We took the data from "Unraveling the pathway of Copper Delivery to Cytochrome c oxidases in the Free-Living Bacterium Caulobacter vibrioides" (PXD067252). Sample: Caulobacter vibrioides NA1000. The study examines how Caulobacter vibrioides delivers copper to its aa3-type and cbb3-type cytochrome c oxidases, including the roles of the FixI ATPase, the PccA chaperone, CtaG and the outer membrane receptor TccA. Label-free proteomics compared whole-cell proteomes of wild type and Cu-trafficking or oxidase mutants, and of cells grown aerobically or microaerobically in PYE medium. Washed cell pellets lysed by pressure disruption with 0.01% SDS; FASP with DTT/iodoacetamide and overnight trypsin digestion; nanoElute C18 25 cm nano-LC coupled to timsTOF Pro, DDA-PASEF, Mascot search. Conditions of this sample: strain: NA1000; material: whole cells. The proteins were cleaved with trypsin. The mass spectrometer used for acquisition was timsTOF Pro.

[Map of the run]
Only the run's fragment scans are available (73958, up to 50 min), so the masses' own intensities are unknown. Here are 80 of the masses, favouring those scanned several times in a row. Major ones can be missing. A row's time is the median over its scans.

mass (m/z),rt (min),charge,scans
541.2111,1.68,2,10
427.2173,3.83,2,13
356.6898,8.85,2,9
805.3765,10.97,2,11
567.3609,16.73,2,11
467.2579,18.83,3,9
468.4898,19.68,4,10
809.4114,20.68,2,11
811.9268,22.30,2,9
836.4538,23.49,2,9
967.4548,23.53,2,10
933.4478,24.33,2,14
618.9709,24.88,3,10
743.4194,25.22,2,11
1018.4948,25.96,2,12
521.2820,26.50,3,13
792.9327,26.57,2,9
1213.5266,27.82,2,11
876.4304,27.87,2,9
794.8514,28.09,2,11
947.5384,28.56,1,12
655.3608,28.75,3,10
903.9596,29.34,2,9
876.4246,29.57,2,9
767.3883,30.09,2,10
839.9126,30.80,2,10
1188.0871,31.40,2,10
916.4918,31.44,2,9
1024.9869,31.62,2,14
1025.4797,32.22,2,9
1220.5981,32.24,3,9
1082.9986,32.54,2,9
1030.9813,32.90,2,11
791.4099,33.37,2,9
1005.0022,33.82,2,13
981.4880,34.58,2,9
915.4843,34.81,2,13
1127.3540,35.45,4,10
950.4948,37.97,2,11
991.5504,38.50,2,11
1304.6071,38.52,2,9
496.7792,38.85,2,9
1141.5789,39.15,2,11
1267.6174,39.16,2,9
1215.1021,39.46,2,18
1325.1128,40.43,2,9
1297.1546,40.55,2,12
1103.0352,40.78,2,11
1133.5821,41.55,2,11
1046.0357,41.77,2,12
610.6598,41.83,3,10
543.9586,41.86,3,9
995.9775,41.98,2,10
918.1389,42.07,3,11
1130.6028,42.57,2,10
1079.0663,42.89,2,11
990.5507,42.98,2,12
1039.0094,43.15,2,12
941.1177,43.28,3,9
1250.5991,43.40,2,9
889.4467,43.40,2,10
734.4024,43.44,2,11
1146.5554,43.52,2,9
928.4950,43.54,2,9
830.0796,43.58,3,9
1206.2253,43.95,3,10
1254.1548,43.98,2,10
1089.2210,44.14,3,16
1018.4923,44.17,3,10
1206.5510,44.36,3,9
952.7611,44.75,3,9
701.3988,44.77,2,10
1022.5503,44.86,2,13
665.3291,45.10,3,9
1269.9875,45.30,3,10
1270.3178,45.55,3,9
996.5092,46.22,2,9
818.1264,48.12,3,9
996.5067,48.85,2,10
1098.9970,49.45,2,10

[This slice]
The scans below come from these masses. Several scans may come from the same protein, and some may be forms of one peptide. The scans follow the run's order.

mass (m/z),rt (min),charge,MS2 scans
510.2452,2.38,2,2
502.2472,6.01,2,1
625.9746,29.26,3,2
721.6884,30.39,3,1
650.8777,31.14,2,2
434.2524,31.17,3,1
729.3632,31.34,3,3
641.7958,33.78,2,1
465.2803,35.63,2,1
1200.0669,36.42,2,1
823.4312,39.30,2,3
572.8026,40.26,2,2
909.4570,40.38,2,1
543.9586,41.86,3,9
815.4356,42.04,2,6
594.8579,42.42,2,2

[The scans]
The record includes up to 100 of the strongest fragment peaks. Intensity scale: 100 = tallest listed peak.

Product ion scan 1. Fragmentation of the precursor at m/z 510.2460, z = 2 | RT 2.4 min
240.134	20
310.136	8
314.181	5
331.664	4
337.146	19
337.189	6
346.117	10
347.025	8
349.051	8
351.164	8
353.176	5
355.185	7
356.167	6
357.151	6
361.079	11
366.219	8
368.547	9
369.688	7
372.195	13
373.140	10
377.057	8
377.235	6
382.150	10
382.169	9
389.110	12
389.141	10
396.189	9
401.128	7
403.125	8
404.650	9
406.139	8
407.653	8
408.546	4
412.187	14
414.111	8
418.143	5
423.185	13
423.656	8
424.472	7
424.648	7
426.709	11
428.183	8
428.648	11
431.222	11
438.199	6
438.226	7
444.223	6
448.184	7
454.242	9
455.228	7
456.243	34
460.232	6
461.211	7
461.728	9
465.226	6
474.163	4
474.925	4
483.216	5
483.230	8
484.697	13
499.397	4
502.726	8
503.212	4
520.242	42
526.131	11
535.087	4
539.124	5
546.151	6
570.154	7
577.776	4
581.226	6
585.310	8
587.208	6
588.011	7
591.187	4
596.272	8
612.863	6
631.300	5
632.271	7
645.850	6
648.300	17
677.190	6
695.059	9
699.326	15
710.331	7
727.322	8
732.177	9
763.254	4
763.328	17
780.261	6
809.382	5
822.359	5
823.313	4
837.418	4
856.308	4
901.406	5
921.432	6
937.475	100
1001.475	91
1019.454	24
Best hit: QKDQPM(ox)EK
Confidence: highly likely, 90%
Peak annotations: b2-NH3 = 240.134, y6²⁺ = 382.169, y3 = 423.185, b7-H2O²⁺ = 428.183, y4-CH4SO = 456.243, b4-NH3 = 483.216, y4-NH3 = 503.212, y4 = 520.242, y5 = 648.300, y6-CH4SO = 699.326, y6 = 763.328, b7-CH4SO = 809.382

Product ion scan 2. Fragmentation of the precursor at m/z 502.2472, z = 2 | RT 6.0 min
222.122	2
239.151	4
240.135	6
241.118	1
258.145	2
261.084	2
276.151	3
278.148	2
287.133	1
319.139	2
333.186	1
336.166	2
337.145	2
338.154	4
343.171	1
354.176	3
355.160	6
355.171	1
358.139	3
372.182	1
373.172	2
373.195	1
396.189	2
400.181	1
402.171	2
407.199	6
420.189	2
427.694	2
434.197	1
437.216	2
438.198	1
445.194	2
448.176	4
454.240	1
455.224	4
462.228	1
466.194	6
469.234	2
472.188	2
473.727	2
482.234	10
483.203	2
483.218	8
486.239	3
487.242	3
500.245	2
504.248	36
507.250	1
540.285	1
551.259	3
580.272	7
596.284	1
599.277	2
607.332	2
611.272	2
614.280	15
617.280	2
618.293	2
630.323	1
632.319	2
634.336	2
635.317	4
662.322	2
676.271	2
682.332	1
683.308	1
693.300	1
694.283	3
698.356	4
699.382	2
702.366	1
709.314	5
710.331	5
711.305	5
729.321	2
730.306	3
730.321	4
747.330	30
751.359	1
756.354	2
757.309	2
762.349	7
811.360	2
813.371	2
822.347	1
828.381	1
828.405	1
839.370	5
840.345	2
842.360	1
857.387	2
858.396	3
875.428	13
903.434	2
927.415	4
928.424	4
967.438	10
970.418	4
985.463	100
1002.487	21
Best hit: QKDQPMEK
Confidence: almost certain, 99%
Peak annotations: b2-H2O = 239.151, b2-NH3 = 240.135, y2-H2O = 258.145, y2 = 276.151, b3-H2O = 354.176, b3-NH3 = 355.160, internal PME = 358.139, b3 = 372.182, y3 = 407.199, b7-H2O²⁺ = 420.189, internal DQPM = 472.188, b4-H2O = 482.234, b4-NH3 = 483.218, y4-H2O = 486.239, b4 = 500.245, y4 = 504.248, b5-NH3 = 580.272, y5 = 632.319, b6-H2O = 710.331, b6-NH3 = 711.305, y6-H2O = 729.321, y6-NH3 = 730.306, y6 = 747.330, b7-H2O = 839.370, b7-NH3 = 840.345, b7 = 857.387, y7-NH3 = 858.396, y7 = 875.428

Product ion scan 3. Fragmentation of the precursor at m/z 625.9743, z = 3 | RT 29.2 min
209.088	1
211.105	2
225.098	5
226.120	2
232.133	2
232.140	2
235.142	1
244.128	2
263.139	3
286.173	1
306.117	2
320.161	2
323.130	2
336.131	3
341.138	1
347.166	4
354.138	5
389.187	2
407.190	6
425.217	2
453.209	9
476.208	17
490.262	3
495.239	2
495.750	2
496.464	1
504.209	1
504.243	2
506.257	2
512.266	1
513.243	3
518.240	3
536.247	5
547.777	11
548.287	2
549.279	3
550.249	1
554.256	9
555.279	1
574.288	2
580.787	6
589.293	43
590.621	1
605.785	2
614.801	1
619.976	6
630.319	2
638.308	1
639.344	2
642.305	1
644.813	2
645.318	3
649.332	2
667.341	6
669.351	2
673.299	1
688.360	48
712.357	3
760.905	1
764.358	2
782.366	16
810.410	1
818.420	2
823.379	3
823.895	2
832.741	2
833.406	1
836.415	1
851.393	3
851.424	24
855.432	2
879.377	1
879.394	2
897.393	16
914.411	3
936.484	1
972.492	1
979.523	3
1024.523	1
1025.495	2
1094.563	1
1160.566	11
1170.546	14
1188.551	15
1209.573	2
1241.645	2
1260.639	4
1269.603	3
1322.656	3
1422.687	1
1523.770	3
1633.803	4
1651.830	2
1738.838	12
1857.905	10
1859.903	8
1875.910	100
Best hit: HSEVTLDDKYVLEDGR
Confidence: almost certain, 99%
Peak annotations: b2 = 225.098, y2 = 232.140, internal YV-CO = 235.142, internal DK = 244.128, internal YV = 263.139, b3-H2O = 336.131, y3 = 347.166, b3 = 354.138, internal DKY = 407.190, b4 = 453.209, y4 = 476.208, y8²⁺ = 490.262, b9-H2O²⁺ = 504.243, internal DKYV = 506.257, b9²⁺ = 513.243, b5-H2O = 536.247, y9²⁺ = 547.777, b5 = 554.256, y5 = 589.293, p-H2O³⁺ = 619.976, a6 = 639.344, b6-H2O = 649.332, b6 = 667.341, y6 = 688.360, y12²⁺ = 712.357, b7-H2O = 764.358, b7 = 782.366, y7-H2O = 833.406, b15²⁺ = 851.393, y7 = 851.424, b8-H2O = 879.377, b8 = 897.393, y8 = 979.523, b9 = 1025.495, b10-H2O = 1170.546, b10 = 1188.551, y10 = 1209.573, b11-H2O = 1269.603, y11 = 1322.656, y14-H2O = 1633.803, y15 = 1738.838, p = 1875.910

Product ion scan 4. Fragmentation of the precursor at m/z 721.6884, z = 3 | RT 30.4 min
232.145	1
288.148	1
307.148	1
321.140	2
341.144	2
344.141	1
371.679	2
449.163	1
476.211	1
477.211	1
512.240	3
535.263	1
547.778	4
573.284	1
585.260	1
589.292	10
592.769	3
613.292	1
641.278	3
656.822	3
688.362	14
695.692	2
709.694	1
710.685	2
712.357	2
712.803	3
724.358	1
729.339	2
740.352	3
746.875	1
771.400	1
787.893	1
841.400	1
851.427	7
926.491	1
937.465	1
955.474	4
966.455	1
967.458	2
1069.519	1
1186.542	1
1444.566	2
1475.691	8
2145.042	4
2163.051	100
Relative to scan 3, this peptide measures about 287.14 Da heavier. The peaks in common include scan 3's y4, y5, y6, y7, y9²⁺ and y12²⁺. Moved by the same mass: scan 3's b2 to 512.240 (b4 here), b3 to 641.278 (b5 here), b4 to 740.352 (b6 here), b5 to 841.400 (b7 here), b7 to 1069.519 (b9 here).
Best hit: MRHSEVTLDDKYVLEDGR
Confidence: almost certain, 99%
Peak annotations: b2 = 288.148, b5²⁺ = 321.140, y4 = 476.211, b4 = 512.240, b9²⁺ = 535.263, y9²⁺ = 547.778, y5 = 589.292, b10²⁺ = 592.769, a5 = 613.292, b5 = 641.278, b11²⁺ = 656.822, y6 = 688.362, y12²⁺ = 712.357, b12-H2O²⁺ = 729.339, b6 = 740.352, b13²⁺ = 787.893, b7 = 841.400, y7 = 851.427, b8-NH3 = 937.465, b16²⁺ = 966.455, b9 = 1069.519, b12 = 1475.691, p = 2163.051

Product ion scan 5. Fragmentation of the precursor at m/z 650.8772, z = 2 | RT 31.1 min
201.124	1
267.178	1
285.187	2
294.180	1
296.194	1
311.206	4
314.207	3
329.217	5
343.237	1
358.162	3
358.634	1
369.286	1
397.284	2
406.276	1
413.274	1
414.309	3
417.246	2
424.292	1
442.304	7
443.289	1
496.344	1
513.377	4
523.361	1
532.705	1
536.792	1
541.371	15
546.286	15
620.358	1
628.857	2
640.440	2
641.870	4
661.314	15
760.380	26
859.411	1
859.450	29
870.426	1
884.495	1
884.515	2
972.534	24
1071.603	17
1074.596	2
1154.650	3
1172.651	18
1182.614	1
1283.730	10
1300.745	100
Best hit: KTVIVVDELER
Confidence: almost certain, 99%
Peak annotations: internal TV = 201.124, internal TVI-H2O = 296.194, b3-H2O = 311.206, internal TVI = 314.207, b3 = 329.217, internal DEL = 358.162, internal TVIV = 413.274, a4 = 414.309, y3 = 417.246, b4-H2O = 424.292, b4 = 442.304, a5 = 513.377, b5-H2O = 523.361, b5 = 541.371, y4 = 546.286, b6 = 640.440, p-H2O²⁺ = 641.870, y5 = 661.314, y6 = 760.380, y7 = 859.450, b8 = 884.515, y8 = 972.534, y9 = 1071.603, y10-H2O = 1154.650, y10 = 1172.651, p = 1300.745

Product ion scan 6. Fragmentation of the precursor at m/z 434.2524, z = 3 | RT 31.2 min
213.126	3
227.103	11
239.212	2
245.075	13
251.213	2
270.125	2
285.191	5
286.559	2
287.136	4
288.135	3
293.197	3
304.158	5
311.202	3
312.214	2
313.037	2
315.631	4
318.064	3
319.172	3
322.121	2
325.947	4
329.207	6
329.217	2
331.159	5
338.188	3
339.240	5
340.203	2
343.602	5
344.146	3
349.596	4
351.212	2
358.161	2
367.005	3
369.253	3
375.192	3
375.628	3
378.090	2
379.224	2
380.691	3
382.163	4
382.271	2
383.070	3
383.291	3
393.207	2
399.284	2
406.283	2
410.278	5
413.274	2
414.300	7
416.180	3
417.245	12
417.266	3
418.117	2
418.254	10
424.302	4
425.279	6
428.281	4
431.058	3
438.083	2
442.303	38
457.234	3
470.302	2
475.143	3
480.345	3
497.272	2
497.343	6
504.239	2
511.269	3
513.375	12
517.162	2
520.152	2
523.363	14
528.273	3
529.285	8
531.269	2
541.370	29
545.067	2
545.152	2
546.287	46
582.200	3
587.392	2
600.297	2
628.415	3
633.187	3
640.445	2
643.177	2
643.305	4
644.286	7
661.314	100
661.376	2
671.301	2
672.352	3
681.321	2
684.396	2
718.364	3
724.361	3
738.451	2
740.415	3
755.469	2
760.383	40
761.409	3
Same neutral mass as scan 5, at another charge and at about the same time. The peaks in common include scan 5's b3, b4, b5, b6, y3, y4, y5 and y6.
Best hit: KTVIVVDELER
Confidence: almost certain, 99%
Peak annotations: b2-NH3 = 213.126, internal DE = 245.075, y2-NH3 = 287.136, y2 = 304.158, b3-H2O = 311.202, b6-NH3²⁺ = 312.214, b3 = 329.217, y5²⁺ = 331.159, internal VDE = 344.146, internal DEL = 358.161, y6²⁺ = 380.691, internal TVIV = 413.274, y3 = 417.245, b4-NH3 = 425.279, b4 = 442.303, a5 = 513.375, b5-H2O = 523.363, y4-H2O = 528.273, b5 = 541.370, y4 = 546.287, b6 = 640.445, y5-H2O = 643.305, y5-NH3 = 644.286, y5 = 661.314, b7-NH3 = 738.451, b7 = 755.469, y6 = 760.383

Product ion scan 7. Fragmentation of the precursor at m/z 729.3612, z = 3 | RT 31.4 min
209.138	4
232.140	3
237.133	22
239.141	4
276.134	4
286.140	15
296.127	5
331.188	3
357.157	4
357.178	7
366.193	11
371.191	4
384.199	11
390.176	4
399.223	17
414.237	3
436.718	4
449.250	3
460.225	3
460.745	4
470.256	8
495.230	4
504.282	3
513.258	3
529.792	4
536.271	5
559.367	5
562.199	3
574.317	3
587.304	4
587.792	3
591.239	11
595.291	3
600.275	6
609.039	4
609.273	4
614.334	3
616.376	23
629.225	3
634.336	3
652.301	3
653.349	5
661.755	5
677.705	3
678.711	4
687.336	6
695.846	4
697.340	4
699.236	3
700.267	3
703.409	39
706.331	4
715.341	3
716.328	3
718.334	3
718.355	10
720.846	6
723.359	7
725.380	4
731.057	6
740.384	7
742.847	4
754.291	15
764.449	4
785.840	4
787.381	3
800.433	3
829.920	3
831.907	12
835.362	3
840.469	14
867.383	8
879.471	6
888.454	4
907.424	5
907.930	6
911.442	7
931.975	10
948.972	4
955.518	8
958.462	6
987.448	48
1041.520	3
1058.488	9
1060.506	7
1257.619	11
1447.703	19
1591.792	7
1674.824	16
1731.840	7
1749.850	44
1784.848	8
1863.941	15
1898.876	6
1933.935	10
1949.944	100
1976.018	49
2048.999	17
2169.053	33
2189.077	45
Best hit: HVFQNLGDGTYNHSGSLAIR
Confidence: almost certain, 99%
Peak annotations: a2 = 209.138, b2 = 237.133, internal LGD = 286.140, b3-H2O = 366.193, b3 = 384.199, internal FQN = 390.176, b4-NH3 = 495.230, y5 = 559.367, b5-NH3 = 609.273, y6 = 616.376, y13-NH3²⁺ = 687.336, y13²⁺ = 695.846, y7 = 703.409, y14-H2O²⁺ = 715.341, p-H2O³⁺ = 723.359, b14²⁺ = 785.840, y8 = 840.469, b8 = 911.442, y12-H2O = 1257.619, y14 = 1447.703, y16 = 1674.824, y17-H2O = 1784.848, b18 = 1898.876, y18 = 1949.944, y19 = 2048.999

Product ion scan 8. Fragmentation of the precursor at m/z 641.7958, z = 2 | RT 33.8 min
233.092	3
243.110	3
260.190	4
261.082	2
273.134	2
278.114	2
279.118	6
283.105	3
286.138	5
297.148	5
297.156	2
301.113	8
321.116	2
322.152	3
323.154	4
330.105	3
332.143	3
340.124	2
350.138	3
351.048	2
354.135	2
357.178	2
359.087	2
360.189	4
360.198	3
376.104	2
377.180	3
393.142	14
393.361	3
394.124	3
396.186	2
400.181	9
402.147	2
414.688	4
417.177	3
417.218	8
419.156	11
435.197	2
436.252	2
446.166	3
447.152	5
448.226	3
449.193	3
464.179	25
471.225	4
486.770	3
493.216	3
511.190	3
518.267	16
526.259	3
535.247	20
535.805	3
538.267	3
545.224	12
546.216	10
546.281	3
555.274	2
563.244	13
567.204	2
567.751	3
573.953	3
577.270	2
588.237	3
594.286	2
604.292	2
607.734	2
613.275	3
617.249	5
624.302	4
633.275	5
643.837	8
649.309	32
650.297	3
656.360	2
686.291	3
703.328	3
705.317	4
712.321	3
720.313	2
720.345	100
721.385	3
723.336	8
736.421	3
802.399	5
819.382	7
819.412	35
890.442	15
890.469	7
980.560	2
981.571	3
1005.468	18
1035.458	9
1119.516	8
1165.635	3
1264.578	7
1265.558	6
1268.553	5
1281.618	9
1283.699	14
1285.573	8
Best hit: YNDAVAMTGGQR
Confidence: almost certain, 99%
Peak annotations: internal GGQ = 243.110, b2-NH3 = 261.082, b2 = 278.114, internal DAV = 286.138, internal NDA = 301.113, internal DAVA = 357.178, y3 = 360.198, b3 = 393.142, internal NDAV = 400.181, y4 = 417.218, b4-H2O = 446.166, b4-NH3 = 447.152, b4 = 464.179, y5 = 518.267, a5 = 535.247, b5-NH3 = 546.216, b5 = 563.244, b6-NH3 = 617.249, p-NH3²⁺ = 633.275, y6 = 649.309, y7-NH3 = 703.328, y7 = 720.345, y8-NH3 = 802.399, y8 = 819.412, y9 = 890.442, y10 = 1005.468, y11 = 1119.516

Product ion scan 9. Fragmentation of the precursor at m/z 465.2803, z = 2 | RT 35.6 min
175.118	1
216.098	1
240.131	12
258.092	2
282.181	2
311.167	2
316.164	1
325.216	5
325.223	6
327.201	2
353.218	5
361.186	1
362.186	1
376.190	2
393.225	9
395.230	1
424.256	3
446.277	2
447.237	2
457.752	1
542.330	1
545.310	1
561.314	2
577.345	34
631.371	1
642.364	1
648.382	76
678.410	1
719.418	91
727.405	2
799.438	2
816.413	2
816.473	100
Best hit: IPAALAFAR
Confidence: almost certain, 99%
Peak annotations: y1 = 175.118, b3 = 282.181, a4 = 325.223, internal AALA = 327.201, b4 = 353.218, y3 = 393.225, internal PAALA = 424.256, y4-NH3 = 447.237, y5 = 577.345, y6 = 648.382, y7 = 719.418, y8-NH3 = 799.438, y8 = 816.473

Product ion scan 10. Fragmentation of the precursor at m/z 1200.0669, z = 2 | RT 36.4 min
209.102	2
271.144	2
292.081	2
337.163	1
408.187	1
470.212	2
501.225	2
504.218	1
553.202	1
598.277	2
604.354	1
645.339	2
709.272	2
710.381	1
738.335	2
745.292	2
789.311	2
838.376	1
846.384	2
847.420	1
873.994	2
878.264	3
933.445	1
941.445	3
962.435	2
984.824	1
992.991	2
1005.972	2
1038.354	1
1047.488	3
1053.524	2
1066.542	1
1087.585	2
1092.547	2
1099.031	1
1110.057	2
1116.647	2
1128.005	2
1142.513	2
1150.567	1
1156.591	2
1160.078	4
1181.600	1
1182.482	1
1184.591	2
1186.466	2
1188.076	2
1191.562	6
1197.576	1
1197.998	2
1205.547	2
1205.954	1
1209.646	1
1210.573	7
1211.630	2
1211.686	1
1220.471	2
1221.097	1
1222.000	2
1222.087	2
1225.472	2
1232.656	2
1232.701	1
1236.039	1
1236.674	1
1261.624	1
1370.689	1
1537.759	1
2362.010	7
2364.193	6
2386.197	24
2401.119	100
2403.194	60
Best hit: HANFAGTFPTGGVLAVAGDDHGC(cam)K
Confidence: highly likely, 90%
Peak annotations: b2 = 209.102, b4 = 470.212, y4 = 501.225, b6 = 598.277, b8 = 846.384, b20-NH3²⁺ = 941.445, y11 = 1142.513, p-NH3²⁺ = 1191.562, b14 = 1370.689

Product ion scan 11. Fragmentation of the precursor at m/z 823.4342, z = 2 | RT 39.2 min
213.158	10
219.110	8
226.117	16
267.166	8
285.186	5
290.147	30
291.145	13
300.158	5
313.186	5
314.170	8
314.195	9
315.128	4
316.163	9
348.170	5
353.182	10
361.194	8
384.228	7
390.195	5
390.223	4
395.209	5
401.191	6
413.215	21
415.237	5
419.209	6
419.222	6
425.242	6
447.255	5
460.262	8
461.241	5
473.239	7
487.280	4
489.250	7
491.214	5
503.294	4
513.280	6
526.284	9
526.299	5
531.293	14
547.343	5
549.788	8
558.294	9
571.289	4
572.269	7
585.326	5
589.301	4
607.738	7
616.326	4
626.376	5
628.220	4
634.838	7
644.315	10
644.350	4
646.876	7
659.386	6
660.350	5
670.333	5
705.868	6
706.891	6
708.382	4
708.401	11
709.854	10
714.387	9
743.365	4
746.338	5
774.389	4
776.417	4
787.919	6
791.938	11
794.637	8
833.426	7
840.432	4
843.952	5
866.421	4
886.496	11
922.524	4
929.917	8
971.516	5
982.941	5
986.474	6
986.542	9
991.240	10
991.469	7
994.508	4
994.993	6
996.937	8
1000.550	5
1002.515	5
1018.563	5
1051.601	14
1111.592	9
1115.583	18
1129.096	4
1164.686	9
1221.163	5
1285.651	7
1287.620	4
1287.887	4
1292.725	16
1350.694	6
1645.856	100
Best hit: AFAAGLETLM(ox)VIEHK
Confidence: almost certain, 99%
Peak annotations: b2 = 219.110, b3 = 290.147, internal GLE = 300.158, internal AAGL = 313.186, b4 = 361.194, y3-H2O = 395.209, y3 = 413.215, internal TLM(ox)V = 461.241, b6-H2O = 513.280, y4 = 526.299, b6 = 531.293, y9-NH3²⁺ = 549.788, y9²⁺ = 558.294, y11-NH3²⁺ = 634.838, y13-NH3²⁺ = 705.868, y6-CH4SO = 708.401, y13²⁺ = 714.387, b8-H2O = 743.365, y14²⁺ = 787.919, y8 = 986.542, y9 = 1115.583, y12-CH4SO = 1292.725

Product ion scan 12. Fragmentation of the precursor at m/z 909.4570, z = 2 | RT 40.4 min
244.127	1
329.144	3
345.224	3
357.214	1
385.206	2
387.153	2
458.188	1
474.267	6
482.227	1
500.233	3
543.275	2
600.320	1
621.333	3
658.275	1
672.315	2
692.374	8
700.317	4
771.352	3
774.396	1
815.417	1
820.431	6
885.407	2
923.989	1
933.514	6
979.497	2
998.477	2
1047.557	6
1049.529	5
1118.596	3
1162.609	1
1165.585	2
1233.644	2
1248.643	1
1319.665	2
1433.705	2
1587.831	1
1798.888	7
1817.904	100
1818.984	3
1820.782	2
Best hit: LN(deam)GVDAEANLQAFELGR
Confidence: highly likely, 95%
Peak annotations: y3 = 345.224, a4 = 357.214, b4 = 385.206, internal N(deam)GVD = 387.153, y4 = 474.267, b5-H2O = 482.227, b5 = 500.233, y5 = 621.333, a7 = 672.315, y6 = 692.374, b7 = 700.317, b8 = 771.352, y7 = 820.431, y8 = 933.514, b10 = 998.477, y9 = 1047.557, y10 = 1118.596, y13 = 1433.705, p = 1817.904

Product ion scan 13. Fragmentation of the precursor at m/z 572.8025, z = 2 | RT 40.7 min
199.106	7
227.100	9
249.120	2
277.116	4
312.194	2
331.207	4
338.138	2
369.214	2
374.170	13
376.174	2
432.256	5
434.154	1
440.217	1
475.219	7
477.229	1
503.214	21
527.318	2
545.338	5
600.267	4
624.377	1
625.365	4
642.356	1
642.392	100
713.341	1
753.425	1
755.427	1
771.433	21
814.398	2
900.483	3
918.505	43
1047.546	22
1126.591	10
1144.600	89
Best hit: PEFEPLTGVR
Confidence: almost certain, 99%
Peak annotations: a2 = 199.106, b2 = 227.100, internal EF-CO = 249.120, internal EF = 277.116, internal PLT = 312.194, y3 = 331.207, internal PLTG = 369.214, b3 = 374.170, y4 = 432.256, a4 = 475.219, b4 = 503.214, y5 = 545.338, b5 = 600.267, y6-H2O = 624.377, y6-NH3 = 625.365, y6 = 642.392, b6 = 713.341, y7-H2O = 753.425, y7 = 771.433, b7 = 814.398, y8-H2O = 900.483, y8 = 918.505, y9 = 1047.546, p = 1144.600

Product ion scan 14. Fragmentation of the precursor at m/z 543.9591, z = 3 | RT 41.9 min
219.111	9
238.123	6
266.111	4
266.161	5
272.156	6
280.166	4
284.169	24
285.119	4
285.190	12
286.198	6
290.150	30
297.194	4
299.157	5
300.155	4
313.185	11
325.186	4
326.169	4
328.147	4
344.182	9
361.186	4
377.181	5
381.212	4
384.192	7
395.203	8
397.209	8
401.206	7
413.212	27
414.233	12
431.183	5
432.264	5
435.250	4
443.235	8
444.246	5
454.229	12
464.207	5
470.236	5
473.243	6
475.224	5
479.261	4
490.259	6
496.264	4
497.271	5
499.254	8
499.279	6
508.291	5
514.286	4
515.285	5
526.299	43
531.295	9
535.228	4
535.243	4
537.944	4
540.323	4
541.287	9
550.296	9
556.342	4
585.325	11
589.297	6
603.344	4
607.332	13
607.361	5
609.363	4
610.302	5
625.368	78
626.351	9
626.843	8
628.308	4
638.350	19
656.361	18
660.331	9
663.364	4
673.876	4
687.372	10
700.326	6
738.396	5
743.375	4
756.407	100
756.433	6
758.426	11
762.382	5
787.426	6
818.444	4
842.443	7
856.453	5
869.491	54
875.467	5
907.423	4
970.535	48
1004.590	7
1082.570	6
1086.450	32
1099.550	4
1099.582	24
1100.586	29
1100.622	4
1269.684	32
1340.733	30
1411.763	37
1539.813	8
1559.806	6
Against scan 11, this peptide measures about 16.00 Da lighter. Shared peaks include scan 11's b2, b3, b4, b6, y3 and y4. Moved by the same mass, divided by the ion's charge: scan 11's y8 to 970.535, y9 to 1099.582, y9²⁺ to 550.296.
Best hit: AFAAGLETLMVIEHK
Confidence: almost certain, 99%
Peak annotations: b2 = 219.111, y2-H2O = 266.161, y2 = 284.169, b3 = 290.150, internal GLE = 300.155, y5²⁺ = 313.185, internal LET-H2O = 326.169, internal LET = 344.182, b4 = 361.186, y3-H2O = 395.203, internal GLET = 401.206, y3 = 413.212, y7²⁺ = 435.250, internal MVIE = 473.243, internal ETLM = 475.224, internal VIEH = 479.261, y4-H2O = 508.291, y4 = 526.299, b6 = 531.295, y9-H2O²⁺ = 541.287, y9²⁺ = 550.296, y5-H2O = 607.361, y5 = 625.368, y11-H2O²⁺ = 626.351, y11-NH3²⁺ = 626.843, b7 = 660.331, y6-H2O = 738.396, b8-H2O = 743.375, y6 = 756.407, b9-H2O = 856.453, y7 = 869.491, y8 = 970.535, y9-NH3 = 1082.570, y9 = 1099.582, y9 M+1 = 1100.586, y11 = 1269.684, y12 = 1340.733, y13 = 1411.763

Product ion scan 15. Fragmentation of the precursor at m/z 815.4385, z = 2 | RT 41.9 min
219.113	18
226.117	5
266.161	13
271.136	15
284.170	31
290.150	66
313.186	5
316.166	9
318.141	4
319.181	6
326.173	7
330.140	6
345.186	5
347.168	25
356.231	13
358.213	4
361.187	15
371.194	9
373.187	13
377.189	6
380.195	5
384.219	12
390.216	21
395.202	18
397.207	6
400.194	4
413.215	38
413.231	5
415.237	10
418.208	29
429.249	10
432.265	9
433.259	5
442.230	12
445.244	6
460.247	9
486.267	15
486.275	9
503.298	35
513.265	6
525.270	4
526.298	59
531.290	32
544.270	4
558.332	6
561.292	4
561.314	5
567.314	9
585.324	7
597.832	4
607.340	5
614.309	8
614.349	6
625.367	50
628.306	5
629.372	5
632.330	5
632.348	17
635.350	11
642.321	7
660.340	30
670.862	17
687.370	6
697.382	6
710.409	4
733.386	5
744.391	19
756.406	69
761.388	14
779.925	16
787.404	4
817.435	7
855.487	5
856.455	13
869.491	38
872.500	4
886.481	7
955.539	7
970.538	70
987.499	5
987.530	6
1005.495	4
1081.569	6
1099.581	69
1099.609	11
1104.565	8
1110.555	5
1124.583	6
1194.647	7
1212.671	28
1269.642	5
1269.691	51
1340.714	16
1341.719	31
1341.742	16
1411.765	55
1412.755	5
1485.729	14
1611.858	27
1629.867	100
The same neutral mass as scan 14, at another charge and at about the same time. The peaks in common include that scan's y5, y6, y7, y8, y9, y11, y12 and y13.
Best hit: AFAAGLETLMVIEHK
Confidence: almost certain, 99%
Peak annotations: b2 = 219.113, y2-H2O = 266.161, y2 = 284.170, b3 = 290.150, internal AAGL = 313.186, b4 = 361.187, internal AGLE = 371.194, internal IEH = 380.195, a5 = 390.216, y3-H2O = 395.202, b5-H2O = 400.194, y3 = 413.215, b5 = 418.208, a6 = 503.298, y4 = 526.298, b6 = 531.290, y10-H2O²⁺ = 597.832, y5 = 625.367, y11²⁺ = 635.350, b7-H2O = 642.321, b7 = 660.340, y12²⁺ = 670.862, y13-H2O²⁺ = 697.382, b14-H2O²⁺ = 733.386, y6 = 756.406, b8 = 761.388, y14²⁺ = 779.925, b9-H2O = 856.455, y7 = 869.491, y8 = 970.538, b10-H2O = 987.499, b10 = 1005.495, y9-H2O = 1081.569, y9 = 1099.581, b11 = 1104.565, y10-H2O = 1194.647, y10 = 1212.671, y11 = 1269.691, y12 = 1340.714, y13 = 1411.765, p = 1629.867

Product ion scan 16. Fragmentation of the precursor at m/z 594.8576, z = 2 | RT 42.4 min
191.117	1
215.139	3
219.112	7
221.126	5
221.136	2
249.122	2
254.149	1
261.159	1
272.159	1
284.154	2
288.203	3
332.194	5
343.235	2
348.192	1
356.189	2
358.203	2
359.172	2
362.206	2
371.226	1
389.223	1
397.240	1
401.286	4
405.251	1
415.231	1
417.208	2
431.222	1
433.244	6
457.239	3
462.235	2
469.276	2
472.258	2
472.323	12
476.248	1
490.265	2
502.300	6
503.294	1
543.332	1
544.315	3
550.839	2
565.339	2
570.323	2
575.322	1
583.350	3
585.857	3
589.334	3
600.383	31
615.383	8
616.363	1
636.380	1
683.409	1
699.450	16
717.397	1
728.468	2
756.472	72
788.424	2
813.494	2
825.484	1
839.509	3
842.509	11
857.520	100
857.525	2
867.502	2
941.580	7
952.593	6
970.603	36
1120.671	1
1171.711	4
Best hit: AFITGVQALLR
Confidence: almost certain, 99%
Peak annotations: a2 = 191.117, internal IT = 215.139, b2 = 219.112, internal ITG-H2O = 254.149, internal FI = 261.159, internal ITG = 272.159, y2 = 288.203, b3 = 332.194, internal FIT = 362.206, internal ITGV = 371.226, y3 = 401.286, a4 = 405.251, b4-H2O = 415.231, b4 = 433.244, b5-H2O = 472.258, y4 = 472.323, b5 = 490.265, y5-NH3 = 583.350, p-H2O²⁺ = 585.857, b6 = 589.334, y5 = 600.383, y6 = 699.450, b7 = 717.397, y7 = 756.472, b8 = 788.424, y8-H2O = 839.509, y8 = 857.520, y9-H2O = 952.593, y9 = 970.603

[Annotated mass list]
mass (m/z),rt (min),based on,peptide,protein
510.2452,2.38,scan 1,QKDQPM(ox)EK,vor
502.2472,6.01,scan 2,QKDQPMEK,vor
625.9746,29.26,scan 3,HSEVTLDDKYVLEDGR,vor
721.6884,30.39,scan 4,MRHSEVTLDDKYVLEDGR,vor
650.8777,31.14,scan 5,KTVIVVDELER,vor
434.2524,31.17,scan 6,KTVIVVDELER,vor
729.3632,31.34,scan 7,HVFQNLGDGTYNHSGSLAIR,vor
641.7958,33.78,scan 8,YNDAVAMTGGQR,vor
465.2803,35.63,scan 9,IPAALAFAR,vor
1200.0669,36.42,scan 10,HANFAGTFPTGGVLAVAGDDHGC(cam)K,vor
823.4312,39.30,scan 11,AFAAGLETLM(ox)VIEHK,vor
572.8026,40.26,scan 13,PEFEPLTGVR,vor
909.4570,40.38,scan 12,LN(deam)GVDAEANLQAFELGR,vor
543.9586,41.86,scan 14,AFAAGLETLMVIEHK,vor
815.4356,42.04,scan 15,AFAAGLETLMVIEHK,vor
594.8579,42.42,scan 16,AFITGVQALLR,vor

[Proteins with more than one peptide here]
- Scans 1, 2, 3, 4, 5, 6, 7, 8, 9, 10, 11, 12, 13, 14, 15 and 16: 12 peptides of 2-oxoacid ferredoxin oxidoreductase Vor (vor, A0A0H3CCR2). These scans cover residues 1-29, 128-151, 237-244, 253-261, 331-345, 494-513, 528-539, 560-570, 711-720 and 897-913 of its 1146 residues.